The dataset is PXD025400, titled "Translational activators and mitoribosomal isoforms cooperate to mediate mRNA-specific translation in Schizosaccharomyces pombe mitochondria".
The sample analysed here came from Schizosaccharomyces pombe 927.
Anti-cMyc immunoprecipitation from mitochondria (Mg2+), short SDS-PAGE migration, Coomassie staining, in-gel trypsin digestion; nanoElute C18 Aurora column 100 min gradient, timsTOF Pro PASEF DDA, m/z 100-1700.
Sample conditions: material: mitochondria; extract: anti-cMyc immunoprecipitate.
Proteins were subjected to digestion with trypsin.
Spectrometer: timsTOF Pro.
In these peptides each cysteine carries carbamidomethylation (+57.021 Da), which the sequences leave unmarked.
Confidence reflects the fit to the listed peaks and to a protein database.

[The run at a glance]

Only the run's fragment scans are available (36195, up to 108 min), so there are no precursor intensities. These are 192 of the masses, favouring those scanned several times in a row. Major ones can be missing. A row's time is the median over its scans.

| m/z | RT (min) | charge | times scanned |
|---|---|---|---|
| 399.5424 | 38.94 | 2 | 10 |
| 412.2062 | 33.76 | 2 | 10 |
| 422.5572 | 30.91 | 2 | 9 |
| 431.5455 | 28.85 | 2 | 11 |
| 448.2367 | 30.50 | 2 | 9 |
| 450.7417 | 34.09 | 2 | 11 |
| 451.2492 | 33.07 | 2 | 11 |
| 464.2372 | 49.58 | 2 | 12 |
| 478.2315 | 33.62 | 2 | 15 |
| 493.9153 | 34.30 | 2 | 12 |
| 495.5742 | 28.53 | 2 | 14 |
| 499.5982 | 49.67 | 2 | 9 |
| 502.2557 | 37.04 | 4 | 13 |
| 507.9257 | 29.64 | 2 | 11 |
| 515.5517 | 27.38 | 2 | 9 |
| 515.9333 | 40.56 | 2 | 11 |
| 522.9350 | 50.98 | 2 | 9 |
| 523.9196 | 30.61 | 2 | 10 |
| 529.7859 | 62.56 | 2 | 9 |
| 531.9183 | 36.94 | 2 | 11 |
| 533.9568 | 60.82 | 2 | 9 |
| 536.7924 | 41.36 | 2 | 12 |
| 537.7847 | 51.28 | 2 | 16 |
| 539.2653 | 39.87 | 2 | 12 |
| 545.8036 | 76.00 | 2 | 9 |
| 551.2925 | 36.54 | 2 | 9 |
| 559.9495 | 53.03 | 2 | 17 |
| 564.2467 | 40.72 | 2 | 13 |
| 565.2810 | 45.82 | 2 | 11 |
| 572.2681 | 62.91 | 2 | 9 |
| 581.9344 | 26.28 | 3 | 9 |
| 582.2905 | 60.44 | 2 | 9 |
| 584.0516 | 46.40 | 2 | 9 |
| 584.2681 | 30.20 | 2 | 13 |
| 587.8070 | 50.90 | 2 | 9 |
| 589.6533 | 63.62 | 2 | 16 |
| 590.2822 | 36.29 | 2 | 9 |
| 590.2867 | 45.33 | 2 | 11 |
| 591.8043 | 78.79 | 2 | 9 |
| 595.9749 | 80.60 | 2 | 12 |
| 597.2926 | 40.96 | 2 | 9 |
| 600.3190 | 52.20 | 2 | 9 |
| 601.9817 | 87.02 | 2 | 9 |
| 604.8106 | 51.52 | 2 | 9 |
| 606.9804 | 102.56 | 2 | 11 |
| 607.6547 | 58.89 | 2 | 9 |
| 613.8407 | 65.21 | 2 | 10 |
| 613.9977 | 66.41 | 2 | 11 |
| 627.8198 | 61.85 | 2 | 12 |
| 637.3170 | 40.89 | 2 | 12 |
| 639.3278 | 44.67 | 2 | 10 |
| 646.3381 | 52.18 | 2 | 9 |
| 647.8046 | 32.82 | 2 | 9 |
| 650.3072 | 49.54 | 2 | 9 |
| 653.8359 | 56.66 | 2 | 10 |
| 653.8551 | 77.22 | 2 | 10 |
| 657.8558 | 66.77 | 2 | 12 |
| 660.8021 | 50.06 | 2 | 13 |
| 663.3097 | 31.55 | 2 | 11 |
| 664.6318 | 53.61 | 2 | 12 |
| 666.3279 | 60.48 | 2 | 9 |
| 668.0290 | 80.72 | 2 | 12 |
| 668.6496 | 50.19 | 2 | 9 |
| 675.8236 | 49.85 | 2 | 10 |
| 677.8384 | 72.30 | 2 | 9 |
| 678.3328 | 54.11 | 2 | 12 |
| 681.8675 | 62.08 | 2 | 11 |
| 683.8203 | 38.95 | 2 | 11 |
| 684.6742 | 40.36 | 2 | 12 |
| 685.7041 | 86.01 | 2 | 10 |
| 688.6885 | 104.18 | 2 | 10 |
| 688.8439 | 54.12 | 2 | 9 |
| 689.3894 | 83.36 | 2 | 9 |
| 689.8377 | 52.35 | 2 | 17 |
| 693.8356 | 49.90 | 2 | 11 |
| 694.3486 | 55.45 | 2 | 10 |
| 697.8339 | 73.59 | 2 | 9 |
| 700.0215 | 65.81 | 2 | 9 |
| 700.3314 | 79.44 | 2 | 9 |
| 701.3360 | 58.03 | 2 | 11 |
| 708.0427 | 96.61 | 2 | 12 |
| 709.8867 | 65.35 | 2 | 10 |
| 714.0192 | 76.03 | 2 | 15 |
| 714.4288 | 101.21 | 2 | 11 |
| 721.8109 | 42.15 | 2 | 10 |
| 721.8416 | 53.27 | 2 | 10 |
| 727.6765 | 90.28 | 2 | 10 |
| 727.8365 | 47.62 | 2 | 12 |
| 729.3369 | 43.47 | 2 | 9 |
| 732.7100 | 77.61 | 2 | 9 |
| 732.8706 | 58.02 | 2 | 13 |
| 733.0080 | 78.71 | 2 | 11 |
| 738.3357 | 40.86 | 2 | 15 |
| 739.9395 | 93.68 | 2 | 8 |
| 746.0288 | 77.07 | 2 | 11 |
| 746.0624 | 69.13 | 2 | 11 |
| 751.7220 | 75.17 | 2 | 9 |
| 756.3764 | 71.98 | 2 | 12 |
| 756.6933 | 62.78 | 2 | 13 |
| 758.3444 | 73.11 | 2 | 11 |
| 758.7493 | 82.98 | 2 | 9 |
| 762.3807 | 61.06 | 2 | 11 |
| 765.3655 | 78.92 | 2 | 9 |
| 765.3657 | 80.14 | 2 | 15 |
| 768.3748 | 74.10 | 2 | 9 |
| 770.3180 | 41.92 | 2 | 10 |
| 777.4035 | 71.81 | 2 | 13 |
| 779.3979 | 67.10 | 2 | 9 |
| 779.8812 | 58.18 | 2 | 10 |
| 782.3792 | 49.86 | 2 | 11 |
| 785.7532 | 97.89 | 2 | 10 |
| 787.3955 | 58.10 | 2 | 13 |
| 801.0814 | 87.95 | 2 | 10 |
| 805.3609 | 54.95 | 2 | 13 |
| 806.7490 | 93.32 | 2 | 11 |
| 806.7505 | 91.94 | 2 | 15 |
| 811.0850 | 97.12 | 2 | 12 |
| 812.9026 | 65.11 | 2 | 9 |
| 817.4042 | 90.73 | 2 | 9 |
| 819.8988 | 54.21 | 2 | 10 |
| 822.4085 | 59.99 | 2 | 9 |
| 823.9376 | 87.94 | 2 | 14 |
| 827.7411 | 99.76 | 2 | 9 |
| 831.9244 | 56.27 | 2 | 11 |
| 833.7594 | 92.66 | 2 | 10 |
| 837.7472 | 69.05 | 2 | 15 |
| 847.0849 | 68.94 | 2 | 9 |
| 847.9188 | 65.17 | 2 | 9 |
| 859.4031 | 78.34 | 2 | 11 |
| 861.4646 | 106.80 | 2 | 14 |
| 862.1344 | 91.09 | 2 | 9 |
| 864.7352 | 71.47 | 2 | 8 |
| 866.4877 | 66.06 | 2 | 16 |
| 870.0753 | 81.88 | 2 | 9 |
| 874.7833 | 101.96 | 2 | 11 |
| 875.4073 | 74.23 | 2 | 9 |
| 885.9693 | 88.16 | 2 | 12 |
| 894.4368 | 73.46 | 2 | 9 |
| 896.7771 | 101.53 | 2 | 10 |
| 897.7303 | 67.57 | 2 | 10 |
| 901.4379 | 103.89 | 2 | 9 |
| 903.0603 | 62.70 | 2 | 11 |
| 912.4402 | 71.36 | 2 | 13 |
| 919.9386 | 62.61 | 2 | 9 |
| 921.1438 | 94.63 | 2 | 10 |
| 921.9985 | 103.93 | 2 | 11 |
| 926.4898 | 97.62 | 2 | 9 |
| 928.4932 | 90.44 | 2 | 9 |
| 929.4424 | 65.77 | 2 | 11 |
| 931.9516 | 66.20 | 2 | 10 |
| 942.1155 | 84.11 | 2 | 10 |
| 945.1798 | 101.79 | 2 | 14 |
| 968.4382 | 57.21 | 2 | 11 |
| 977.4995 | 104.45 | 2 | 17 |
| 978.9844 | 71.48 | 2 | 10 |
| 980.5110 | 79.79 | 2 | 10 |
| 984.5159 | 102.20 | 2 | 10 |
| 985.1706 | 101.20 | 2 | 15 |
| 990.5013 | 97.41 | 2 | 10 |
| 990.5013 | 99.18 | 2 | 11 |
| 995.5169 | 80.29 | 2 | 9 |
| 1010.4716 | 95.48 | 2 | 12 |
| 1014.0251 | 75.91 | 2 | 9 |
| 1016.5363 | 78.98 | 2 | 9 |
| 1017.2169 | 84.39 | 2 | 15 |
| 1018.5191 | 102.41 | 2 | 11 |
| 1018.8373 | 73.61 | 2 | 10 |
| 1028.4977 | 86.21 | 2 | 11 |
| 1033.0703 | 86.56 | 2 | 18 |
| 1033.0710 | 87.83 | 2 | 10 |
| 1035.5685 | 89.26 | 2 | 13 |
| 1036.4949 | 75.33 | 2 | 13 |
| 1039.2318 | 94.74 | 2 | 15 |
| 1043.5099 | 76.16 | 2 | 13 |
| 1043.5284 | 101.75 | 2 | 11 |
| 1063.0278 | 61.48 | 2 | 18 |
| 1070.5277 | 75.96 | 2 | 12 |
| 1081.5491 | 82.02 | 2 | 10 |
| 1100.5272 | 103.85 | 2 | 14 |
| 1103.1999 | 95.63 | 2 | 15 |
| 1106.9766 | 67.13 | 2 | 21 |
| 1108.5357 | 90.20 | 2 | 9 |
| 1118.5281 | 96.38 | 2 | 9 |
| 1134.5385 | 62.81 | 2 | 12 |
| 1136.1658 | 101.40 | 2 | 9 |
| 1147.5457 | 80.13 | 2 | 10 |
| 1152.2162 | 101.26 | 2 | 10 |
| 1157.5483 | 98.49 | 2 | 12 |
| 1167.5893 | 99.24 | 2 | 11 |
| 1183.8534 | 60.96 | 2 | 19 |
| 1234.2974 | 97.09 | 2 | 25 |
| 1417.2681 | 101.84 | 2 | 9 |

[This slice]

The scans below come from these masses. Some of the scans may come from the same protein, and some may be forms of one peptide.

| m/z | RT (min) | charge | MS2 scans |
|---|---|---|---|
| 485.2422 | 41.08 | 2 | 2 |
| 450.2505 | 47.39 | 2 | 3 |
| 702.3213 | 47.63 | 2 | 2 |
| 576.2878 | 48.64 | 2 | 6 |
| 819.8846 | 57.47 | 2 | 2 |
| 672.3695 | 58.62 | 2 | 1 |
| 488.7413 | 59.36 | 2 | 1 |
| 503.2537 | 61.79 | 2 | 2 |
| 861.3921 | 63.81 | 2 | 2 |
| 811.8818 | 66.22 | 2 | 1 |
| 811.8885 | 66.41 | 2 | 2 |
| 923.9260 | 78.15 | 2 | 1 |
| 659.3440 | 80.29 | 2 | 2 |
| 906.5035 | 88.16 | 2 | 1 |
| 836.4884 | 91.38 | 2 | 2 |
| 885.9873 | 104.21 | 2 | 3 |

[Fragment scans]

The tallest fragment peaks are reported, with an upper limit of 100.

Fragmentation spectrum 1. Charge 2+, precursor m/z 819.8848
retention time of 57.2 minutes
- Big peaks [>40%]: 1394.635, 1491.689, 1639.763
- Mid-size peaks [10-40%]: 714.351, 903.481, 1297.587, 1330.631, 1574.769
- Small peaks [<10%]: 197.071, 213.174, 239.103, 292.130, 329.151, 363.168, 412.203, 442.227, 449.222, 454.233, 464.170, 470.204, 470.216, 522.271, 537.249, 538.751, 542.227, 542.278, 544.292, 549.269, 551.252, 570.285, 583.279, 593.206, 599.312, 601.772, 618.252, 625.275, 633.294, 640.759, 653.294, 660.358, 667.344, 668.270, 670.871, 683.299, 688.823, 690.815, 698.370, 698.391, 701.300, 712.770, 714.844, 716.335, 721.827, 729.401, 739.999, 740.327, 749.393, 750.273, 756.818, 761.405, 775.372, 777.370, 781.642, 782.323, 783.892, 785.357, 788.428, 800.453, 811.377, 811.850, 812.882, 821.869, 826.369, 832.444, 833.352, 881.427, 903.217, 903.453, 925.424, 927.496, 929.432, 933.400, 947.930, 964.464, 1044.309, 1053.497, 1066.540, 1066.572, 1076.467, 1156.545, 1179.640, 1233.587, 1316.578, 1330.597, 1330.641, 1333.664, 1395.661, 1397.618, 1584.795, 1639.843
Interpretation: FPPPM(ox)QVENYASSR (0.99)
Source protein: Probable nucleoporin C890.06 (SPAC890.06, Q9URX8)
Matched peaks: 470.204 int(PPM(ox)Q), 522.271 b5-CH4SO, 583.279 y5, 688.823 y12-H2O^2, 749.393 b7-CH4SO, 811.377 precursor-NH3^2, 826.369 y7, 1053.497 y9, 1233.587 y11-CH4SO, 1297.587 y11, 1330.641 y12-CH4SO, 1394.635 y12, 1491.689 y13

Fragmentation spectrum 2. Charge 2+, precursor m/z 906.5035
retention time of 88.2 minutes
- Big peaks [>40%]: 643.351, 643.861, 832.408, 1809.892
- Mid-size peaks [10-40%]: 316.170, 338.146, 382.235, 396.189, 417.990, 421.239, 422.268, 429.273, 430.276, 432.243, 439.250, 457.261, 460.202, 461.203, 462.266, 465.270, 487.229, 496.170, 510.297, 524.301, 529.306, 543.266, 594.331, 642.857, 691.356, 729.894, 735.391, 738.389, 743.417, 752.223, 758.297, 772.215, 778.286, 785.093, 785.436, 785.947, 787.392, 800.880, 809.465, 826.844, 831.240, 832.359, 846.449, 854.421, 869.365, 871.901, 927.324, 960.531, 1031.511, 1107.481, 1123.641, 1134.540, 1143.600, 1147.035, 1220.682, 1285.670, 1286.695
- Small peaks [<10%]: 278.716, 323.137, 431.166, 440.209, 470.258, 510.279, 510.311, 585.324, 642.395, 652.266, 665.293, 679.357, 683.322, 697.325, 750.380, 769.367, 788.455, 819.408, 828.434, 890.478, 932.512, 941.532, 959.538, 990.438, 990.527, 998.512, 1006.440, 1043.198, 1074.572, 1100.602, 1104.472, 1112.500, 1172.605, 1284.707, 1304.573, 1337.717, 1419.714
Interpretation: EIITAPLDGM(ox)ILPGVTR (0.90)
Source protein: Branched-chain-amino-acid aminotransferase, mitochondrial (eca39, O14370)
Matched peaks: 429.273 a4, 439.250 b4-H2O, 457.261 b4, 510.297 b5-H2O, 529.306 y5, 585.324 y11-H2O^2, 594.331 y11^2, 642.395 y6, 642.857 y12^2, 785.436 y15^2, 941.532 y9-H2O, 959.538 y9, 1074.572 y10, 1284.707 y12, 1337.717 y13-H2O

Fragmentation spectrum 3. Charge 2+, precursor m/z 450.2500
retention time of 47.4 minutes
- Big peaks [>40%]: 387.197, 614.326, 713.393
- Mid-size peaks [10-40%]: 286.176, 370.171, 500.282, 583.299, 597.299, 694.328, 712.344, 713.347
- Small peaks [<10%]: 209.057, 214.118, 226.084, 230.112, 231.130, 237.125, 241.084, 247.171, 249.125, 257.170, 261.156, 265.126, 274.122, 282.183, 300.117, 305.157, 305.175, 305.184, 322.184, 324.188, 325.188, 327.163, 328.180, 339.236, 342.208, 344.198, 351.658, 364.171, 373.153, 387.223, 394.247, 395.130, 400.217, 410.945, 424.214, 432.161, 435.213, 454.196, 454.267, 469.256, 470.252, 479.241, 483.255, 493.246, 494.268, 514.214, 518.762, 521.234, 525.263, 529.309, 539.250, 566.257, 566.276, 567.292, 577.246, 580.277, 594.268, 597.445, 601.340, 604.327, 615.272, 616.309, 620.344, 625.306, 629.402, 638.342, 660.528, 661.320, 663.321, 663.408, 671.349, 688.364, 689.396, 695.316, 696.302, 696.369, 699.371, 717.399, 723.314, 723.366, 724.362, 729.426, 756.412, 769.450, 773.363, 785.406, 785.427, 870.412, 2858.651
Interpretation: SVVNIPDR (0.99)
Source protein: Probable nucleoporin C890.06 (SPAC890.06, Q9URX8)
Matched peaks: 214.118 int(VN), 286.176 b3, 325.188 int(NIP), 370.171 y3-NH3, 387.197 y3, 400.217 b4, 483.255 y4-NH3, 500.282 y4, 597.299 y5-NH3, 614.326 y5, 696.369 y6-NH3, 713.393 y6

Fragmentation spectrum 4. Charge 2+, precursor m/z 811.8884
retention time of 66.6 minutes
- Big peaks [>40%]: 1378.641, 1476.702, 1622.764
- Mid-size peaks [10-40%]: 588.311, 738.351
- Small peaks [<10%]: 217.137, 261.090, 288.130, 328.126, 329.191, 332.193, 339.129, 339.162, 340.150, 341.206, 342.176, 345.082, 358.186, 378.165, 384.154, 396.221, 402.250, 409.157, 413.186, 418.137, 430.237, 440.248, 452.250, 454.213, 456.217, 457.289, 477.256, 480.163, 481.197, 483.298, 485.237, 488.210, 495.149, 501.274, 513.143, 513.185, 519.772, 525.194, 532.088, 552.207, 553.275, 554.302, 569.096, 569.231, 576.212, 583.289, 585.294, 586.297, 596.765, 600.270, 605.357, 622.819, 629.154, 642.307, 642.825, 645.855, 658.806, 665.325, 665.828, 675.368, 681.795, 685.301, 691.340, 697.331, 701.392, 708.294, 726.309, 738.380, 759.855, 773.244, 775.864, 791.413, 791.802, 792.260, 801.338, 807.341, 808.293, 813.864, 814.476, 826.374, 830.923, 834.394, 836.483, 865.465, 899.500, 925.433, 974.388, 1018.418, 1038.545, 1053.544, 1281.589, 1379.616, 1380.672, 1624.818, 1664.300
Against scan 1, the neutral mass is about 15.99 Da lighter. The peaks in common include scan 1's y5 and y7. Shifted by that mass: that scan's y11 to 1281.589, y12 to 1378.641.
Interpretation: FPPPMQVENYASSR (0.98)
Source protein: Probable nucleoporin C890.06 (SPAC890.06, Q9URX8)
Matched peaks: 217.137 a2, 342.176 b3, 454.213 y8-H2O^2, 583.289 y5, 697.331 y6, 738.351 y13^2, 826.374 y7, 925.433 y8, 1281.589 y11, 1378.641 y12, 1622.764 precursor

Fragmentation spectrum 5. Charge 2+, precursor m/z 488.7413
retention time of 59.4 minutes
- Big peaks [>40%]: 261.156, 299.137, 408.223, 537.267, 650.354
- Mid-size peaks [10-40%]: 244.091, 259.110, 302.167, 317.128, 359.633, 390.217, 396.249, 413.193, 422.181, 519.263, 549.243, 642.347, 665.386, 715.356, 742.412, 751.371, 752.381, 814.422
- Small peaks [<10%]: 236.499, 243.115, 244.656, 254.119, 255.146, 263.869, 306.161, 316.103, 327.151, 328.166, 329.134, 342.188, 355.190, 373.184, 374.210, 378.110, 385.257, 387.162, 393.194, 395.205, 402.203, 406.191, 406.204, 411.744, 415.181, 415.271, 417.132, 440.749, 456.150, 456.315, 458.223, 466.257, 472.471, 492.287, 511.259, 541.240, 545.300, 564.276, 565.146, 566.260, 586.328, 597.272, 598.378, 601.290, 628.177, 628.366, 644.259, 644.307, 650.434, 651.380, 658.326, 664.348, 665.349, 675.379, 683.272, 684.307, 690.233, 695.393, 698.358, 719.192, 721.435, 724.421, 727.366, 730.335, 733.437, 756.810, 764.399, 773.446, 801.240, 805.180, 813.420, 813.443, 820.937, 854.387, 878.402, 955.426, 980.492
Interpretation: YYIEFGGK (0.99)
Source protein: Probable nucleoporin C890.06 (SPAC890.06, Q9URX8)
Matched peaks: 261.156 y3, 299.137 a2, 390.217 y4-H2O, 408.223 y4, 519.263 y5-H2O, 537.267 y5, 650.354 y6, 813.420 y7

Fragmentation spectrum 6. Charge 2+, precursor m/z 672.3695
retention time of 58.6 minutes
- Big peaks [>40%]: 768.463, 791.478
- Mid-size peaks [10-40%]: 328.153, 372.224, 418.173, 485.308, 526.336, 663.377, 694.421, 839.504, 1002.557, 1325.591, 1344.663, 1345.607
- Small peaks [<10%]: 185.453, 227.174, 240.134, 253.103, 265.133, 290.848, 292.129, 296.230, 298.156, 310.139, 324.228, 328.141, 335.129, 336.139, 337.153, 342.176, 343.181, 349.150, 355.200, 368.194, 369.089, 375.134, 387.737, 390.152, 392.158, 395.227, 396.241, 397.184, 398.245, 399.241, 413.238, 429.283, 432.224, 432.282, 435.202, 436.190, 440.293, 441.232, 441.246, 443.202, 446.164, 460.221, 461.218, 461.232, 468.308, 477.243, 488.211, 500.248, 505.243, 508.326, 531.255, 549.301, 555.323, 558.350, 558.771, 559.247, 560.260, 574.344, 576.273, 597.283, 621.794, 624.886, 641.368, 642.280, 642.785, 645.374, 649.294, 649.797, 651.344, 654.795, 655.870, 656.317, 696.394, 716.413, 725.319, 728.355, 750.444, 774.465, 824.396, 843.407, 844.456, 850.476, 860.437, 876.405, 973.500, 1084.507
Interpretation: LGGNYAPSVLPQK (0.90)
Source protein: Branched-chain-amino-acid aminotransferase, mitochondrial (eca39, O14370)
Matched peaks: 342.176 b4, 349.150 int(NYA), 355.200 y3-NH3, 372.224 y3, 392.158 int(GGNY), 477.243 a5, 485.308 y4, 488.211 b5-NH3, 505.243 b5, 559.247 b6-NH3, 576.273 b6, 750.444 y7-H2O, 768.463 y7, 839.504 y8, 1002.557 y9

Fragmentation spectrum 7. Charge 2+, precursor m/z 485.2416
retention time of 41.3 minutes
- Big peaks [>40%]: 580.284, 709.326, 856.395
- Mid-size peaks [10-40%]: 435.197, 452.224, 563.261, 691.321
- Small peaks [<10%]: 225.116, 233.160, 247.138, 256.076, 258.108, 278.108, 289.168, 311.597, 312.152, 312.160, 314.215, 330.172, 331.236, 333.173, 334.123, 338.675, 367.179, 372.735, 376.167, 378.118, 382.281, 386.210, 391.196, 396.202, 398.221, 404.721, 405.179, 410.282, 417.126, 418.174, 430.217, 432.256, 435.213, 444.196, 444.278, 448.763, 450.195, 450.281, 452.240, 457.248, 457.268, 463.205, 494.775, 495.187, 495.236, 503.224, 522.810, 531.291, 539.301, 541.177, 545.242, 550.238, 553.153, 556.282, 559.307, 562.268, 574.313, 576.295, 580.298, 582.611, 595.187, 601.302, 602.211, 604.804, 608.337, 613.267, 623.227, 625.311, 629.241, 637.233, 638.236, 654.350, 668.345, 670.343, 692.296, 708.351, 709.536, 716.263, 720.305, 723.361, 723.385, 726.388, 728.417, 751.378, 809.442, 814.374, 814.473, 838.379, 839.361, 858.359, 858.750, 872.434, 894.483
Interpretation: IFEQYNR (0.90)
Source protein: Probable nucleoporin C890.06 (SPAC890.06, Q9URX8)
Matched peaks: 258.108 int(EQ), 405.179 int(FEQ), 435.197 y3-NH3, 452.224 y3, 563.261 y4-NH3, 580.284 y4, 691.321 y5-H2O, 692.296 y5-NH3, 709.326 y5, 838.379 y6-H2O, 839.361 y6-NH3, 856.395 y6

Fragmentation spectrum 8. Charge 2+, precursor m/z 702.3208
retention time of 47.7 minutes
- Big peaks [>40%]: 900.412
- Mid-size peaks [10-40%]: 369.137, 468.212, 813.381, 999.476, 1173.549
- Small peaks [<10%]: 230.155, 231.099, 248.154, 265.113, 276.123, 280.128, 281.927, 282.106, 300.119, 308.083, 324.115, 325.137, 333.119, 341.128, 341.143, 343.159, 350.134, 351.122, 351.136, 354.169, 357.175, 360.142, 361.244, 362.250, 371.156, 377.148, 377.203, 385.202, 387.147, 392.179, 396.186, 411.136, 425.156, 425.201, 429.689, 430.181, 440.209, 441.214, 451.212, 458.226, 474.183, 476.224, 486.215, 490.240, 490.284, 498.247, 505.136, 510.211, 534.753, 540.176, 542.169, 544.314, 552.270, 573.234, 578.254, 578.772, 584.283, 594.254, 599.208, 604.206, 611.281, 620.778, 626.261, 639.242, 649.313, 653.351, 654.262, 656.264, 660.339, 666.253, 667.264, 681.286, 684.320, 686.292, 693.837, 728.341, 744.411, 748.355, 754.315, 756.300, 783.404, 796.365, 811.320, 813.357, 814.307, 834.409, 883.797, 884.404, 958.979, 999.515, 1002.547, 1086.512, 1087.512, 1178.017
Interpretation: ETSSVSCYELTK (0.99)
Source protein: Probable nucleoporin C890.06 (SPAC890.06, Q9URX8)
Matched peaks: 231.099 b2, 300.119 b3-H2O, 361.244 y3, 387.147 b4-H2O, 411.136 int(SCY), 486.215 b5-H2O, 490.284 y4, 534.753 y9-H2O^2, 540.176 int(SCYE), 578.772 y10-NH3^2, 653.351 y5, 796.365 y6-NH3, 813.381 y6, 900.412 y7, 999.476 y8, 1086.512 y9, 1173.549 y10

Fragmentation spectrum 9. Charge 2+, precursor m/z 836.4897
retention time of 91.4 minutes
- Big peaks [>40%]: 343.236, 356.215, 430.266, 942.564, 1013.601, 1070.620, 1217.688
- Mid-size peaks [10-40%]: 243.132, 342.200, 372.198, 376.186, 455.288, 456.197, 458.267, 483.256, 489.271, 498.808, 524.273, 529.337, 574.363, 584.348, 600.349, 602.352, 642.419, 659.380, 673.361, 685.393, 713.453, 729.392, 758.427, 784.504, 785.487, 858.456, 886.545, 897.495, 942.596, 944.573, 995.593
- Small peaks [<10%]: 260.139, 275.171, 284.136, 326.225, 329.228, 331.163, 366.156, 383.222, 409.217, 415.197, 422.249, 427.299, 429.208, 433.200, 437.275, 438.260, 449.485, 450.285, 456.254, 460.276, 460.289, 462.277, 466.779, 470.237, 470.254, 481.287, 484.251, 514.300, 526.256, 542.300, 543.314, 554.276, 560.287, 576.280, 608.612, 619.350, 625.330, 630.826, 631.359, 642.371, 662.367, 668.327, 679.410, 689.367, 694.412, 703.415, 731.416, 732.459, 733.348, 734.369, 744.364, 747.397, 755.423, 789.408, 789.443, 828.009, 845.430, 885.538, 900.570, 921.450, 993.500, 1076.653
Interpretation: LLEVFGAGTAALVSPVK (0.99)
Source protein: Branched-chain-amino-acid aminotransferase, mitochondrial (eca39, O14370)
Matched peaks: 243.132 int(LE), 342.200 int(LEV), 343.236 y3, 356.215 b3, 376.186 int(EVF), 430.266 y4, 437.275 b4-H2O, 455.288 b4, 489.271 int(LEVF), 529.337 y5, 574.363 a5, 584.348 b5-H2O, 600.349 y13-H2O^2, 602.352 b5, 642.419 y6, 659.380 b6, 713.453 y7, 784.504 y8, 885.538 y9, 942.564 y10, 995.593 y11-H2O, 1013.601 y11, 1070.620 y12, 1217.688 y13

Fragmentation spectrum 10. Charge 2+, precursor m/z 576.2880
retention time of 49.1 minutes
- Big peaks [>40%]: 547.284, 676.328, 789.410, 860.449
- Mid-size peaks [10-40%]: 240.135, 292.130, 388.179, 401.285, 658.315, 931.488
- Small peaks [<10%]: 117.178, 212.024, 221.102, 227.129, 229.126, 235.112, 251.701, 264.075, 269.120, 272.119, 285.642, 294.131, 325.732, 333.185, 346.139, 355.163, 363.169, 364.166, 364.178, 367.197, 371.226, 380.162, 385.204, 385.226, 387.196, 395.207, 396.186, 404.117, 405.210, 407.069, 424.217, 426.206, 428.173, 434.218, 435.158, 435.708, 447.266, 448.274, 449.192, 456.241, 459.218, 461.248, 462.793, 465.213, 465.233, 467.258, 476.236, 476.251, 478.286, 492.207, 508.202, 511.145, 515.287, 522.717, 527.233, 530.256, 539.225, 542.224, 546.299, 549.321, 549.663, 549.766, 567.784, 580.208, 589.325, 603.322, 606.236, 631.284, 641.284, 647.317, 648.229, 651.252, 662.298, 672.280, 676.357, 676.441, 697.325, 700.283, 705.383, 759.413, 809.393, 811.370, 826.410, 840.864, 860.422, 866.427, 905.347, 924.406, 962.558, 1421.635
Interpretation: GYAAIEAATER (0.99)
Source protein: Probable nucleoporin C890.06 (SPAC890.06, Q9URX8)
Matched peaks: 292.130 b3, 363.169 b4, 387.196 y3-H2O, 388.179 y3-NH3, 395.207 y7^2, 405.210 y3, 459.218 y4-NH3, 476.251 b5, 530.256 y5-NH3, 547.284 y5, 658.315 b7-H2O, 676.328 b7, 789.410 y7, 860.449 y8, 931.488 y9

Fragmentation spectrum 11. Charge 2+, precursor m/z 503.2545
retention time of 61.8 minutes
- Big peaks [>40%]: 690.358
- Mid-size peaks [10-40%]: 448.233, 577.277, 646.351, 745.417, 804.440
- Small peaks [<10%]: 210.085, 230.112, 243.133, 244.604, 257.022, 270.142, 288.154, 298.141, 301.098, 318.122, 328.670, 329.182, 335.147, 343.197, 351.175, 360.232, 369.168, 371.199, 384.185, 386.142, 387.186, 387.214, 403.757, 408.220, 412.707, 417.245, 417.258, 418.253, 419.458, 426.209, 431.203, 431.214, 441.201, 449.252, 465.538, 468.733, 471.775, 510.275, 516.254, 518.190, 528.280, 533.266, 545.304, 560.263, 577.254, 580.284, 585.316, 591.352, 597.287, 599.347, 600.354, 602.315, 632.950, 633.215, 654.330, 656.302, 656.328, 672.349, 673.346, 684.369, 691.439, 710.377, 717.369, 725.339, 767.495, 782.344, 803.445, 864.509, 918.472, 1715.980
Interpretation: DSILEICR (0.99)
Source protein: Branched-chain-amino-acid aminotransferase, mitochondrial (eca39, O14370)
Matched peaks: 243.133 int(LE), 288.154 a3, 298.141 b3-H2O, 318.122 y2-NH3, 335.147 y2, 431.203 y3-NH3, 448.233 y3, 577.277 y4, 672.349 y5-H2O, 690.358 y5, 803.445 y6

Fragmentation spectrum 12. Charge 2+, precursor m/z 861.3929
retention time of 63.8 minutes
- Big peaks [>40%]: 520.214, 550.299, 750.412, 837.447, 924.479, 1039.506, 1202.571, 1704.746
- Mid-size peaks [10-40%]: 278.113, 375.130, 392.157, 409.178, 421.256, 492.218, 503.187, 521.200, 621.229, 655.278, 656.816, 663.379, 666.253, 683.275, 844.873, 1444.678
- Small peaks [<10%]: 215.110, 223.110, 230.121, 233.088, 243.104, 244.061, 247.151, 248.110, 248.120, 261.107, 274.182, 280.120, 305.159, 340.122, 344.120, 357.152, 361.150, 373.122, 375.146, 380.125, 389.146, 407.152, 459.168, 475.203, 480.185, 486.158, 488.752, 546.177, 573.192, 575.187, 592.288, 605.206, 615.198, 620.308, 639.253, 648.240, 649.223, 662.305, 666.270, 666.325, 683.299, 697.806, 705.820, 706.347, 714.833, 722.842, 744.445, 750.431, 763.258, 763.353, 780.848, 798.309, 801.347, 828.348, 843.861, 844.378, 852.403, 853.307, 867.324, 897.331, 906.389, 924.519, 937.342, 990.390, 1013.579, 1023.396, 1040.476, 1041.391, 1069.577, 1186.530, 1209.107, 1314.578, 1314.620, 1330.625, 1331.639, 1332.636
Interpretation: YNNQYDSSSLEFVR (0.99)
Source protein: Probable nucleoporin C890.06 (SPAC890.06, Q9URX8)
Matched peaks: 274.182 y2, 278.113 b2, 357.152 int(NNQ), 375.130 b3-NH3, 392.157 b3, 421.256 y3, 492.218 a4, 503.187 b4-NH3, 520.214 b4, 521.200 int(NQYD), 550.299 y4, 656.816 y11-H2O^2, 663.379 y5, 666.253 b5-NH3, 683.275 b5, 722.842 y12^2, 750.412 y6, 798.309 b6, 837.447 y7, 867.324 b7-H2O, 924.479 y8, 1039.506 y9, 1041.391 b9-H2O, 1202.571 y10, 1330.625 y11, 1331.639 y11 M+1, 1332.636 y11 M+2, 1444.678 y12

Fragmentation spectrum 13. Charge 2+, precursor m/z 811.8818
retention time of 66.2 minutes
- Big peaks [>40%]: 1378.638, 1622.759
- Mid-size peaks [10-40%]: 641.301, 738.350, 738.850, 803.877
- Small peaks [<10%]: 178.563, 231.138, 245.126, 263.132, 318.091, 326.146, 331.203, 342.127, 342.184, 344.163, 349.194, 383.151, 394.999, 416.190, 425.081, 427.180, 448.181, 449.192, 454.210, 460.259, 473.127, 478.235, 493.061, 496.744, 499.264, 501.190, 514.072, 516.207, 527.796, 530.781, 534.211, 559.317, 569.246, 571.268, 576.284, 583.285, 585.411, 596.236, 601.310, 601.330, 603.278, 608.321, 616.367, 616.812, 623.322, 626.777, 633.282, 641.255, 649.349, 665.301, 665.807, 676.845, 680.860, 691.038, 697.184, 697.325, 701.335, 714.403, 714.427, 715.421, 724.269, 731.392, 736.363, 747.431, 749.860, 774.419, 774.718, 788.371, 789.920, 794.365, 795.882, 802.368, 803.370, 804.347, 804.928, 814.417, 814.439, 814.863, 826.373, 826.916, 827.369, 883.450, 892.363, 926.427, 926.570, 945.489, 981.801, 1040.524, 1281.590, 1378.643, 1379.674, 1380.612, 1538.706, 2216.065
The same precursor as scan 4 and at about the same time. Recurring here: scan 4's b3, y5, y6, y7, y11, y12 and y13^2.
Interpretation: FPPPMQVENYASSR (0.90)
Source protein: Probable nucleoporin C890.06 (SPAC890.06, Q9URX8)
Matched peaks: 245.126 b2, 342.184 b3, 454.210 y8-H2O^2, 583.285 y5, 641.301 y11^2, 697.325 y6, 738.350 y13^2, 803.370 precursor-NH3^2, 803.877 precursor-NH3^2 M+1, 826.373 y7, 926.427 b8, 1281.590 y11, 1378.643 y12, 1622.759 precursor

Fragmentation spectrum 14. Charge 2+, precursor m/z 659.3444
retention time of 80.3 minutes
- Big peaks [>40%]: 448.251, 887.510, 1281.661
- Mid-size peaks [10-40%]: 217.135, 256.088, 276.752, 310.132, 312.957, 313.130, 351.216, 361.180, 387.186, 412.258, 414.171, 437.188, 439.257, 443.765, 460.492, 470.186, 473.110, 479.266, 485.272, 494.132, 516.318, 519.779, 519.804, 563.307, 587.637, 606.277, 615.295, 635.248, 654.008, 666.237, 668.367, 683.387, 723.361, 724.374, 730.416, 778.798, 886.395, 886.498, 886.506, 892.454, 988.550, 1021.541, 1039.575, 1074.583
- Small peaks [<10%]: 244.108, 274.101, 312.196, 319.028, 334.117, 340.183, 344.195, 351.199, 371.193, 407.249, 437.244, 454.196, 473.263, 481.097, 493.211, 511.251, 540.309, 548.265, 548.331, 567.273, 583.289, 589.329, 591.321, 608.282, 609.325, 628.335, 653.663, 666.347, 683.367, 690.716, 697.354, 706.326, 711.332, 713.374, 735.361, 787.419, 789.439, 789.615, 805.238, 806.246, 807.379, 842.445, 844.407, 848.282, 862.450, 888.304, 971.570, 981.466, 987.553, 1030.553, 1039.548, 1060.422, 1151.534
Interpretation: GWSTPEIVPFGK (0.99)
Source protein: Branched-chain-amino-acid aminotransferase, mitochondrial (eca39, O14370)
Matched peaks: 244.108 b2, 313.130 b3-H2O, 344.195 int(VPF), 351.199 y3, 414.171 b4-H2O, 439.257 int(PEIV), 448.251 y4, 485.272 y9-H2O^2, 789.439 y7, 886.506 y8, 987.553 y9, 1074.583 y10

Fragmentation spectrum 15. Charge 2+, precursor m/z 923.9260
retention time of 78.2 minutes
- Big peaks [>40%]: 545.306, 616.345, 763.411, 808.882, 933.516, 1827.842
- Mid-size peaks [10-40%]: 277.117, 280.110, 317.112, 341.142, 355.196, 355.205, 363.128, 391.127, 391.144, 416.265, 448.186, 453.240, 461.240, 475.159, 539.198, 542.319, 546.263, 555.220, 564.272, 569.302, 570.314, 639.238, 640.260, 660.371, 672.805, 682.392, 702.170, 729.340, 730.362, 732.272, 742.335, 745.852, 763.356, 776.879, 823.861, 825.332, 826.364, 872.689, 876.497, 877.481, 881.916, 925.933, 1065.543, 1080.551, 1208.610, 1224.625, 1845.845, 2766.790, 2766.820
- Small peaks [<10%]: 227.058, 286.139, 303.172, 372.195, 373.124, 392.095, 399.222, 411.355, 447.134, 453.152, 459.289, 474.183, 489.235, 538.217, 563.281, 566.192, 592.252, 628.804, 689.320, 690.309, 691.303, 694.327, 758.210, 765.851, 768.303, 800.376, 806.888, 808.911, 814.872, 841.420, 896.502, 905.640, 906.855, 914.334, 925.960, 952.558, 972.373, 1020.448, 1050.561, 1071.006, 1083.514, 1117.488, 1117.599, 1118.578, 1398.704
Interpretation: TECFTQM(ox)GLFAEIQR (0.99)
Source protein: Probable nucleoporin C890.06 (SPAC890.06, Q9URX8)
Matched peaks: 303.172 y2, 363.128 a3, 373.124 b3-H2O, 391.127 b3, 416.265 y3, 461.240 int(LFAE), 545.306 y4, 616.345 y5, 639.238 b5, 763.411 y6, 776.879 y13-CH4SO^2, 800.376 y13-NH3^2, 808.882 y13^2, 876.497 y7, 914.334 b7, 933.516 y8, 1020.448 b9-CH4SO, 1080.551 y9, 1208.610 y10

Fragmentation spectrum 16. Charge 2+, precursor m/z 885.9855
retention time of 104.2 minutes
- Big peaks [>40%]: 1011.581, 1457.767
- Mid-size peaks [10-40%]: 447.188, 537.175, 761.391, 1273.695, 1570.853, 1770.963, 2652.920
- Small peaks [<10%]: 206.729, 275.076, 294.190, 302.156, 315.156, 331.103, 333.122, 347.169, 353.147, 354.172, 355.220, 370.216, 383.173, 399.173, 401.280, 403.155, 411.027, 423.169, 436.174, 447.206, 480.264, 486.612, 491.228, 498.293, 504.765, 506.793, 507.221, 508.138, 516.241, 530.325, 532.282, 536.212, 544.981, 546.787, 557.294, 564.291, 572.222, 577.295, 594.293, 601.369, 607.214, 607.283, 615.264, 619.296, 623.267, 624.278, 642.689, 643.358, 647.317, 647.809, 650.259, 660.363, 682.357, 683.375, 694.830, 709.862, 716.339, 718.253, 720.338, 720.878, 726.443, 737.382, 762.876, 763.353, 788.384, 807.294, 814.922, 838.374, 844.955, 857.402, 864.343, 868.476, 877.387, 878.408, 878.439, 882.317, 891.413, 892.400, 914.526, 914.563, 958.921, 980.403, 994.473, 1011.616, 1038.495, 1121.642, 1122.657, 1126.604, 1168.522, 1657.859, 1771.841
Interpretation: ISLPSFDPAELAEIIR (0.99)
Source protein: Branched-chain-amino-acid aminotransferase, mitochondrial (eca39, O14370)
Matched peaks: 401.280 y3, 447.188 int(PSFD), 498.293 b5, 530.325 y4, 601.369 y5, 720.878 y13-NH3^2, 914.526 y8, 1011.581 y9, 1126.604 y10, 1273.695 y11, 1457.767 y13, 1570.853 y14, 1657.859 y15, 1770.963 precursor

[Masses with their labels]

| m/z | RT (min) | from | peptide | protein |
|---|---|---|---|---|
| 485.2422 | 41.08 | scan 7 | IFEQYNR | SPAC890.06 |
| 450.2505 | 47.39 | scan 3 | SVVNIPDR | SPAC890.06 |
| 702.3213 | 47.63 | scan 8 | ETSSVSCYELTK | SPAC890.06 |
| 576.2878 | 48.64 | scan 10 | GYAAIEAATER | SPAC890.06 |
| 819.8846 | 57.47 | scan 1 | FPPPM(ox)QVENYASSR | SPAC890.06 |
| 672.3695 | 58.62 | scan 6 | LGGNYAPSVLPQK | eca39 |
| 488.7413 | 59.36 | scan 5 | YYIEFGGK | SPAC890.06 |
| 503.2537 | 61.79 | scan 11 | DSILEICR | eca39 |
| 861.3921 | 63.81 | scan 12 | YNNQYDSSSLEFVR | SPAC890.06 |
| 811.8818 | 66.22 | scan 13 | FPPPMQVENYASSR | SPAC890.06 |
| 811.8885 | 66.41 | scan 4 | FPPPMQVENYASSR | SPAC890.06 |
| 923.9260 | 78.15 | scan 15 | TECFTQM(ox)GLFAEIQR | SPAC890.06 |
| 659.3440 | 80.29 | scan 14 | GWSTPEIVPFGK | eca39 |
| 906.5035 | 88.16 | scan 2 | EIITAPLDGM(ox)ILPGVTR | eca39 |
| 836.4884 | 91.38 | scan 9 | LLEVFGAGTAALVSPVK | eca39 |
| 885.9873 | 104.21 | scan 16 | ISLPSFDPAELAEIIR | eca39 |

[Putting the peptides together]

- Scans 1, 3, 4, 5, 7, 8, 10, 12, 13 and 15: 8 peptides of Probable nucleoporin C890.06 (SPAC890.06, Q9URX8). These scans cover residues 22-32, 66-95, 265-276, 371-384, 596-603 and 611-624 of its 1315 residues.
- Scans 2, 6, 9, 11, 14 and 16: 6 peptides of Branched-chain-amino-acid aminotransferase, mitochondrial (eca39, O14370). These scans cover residues 102-113, 162-177, 257-269, 309-333 and 362-378 of its 427 residues.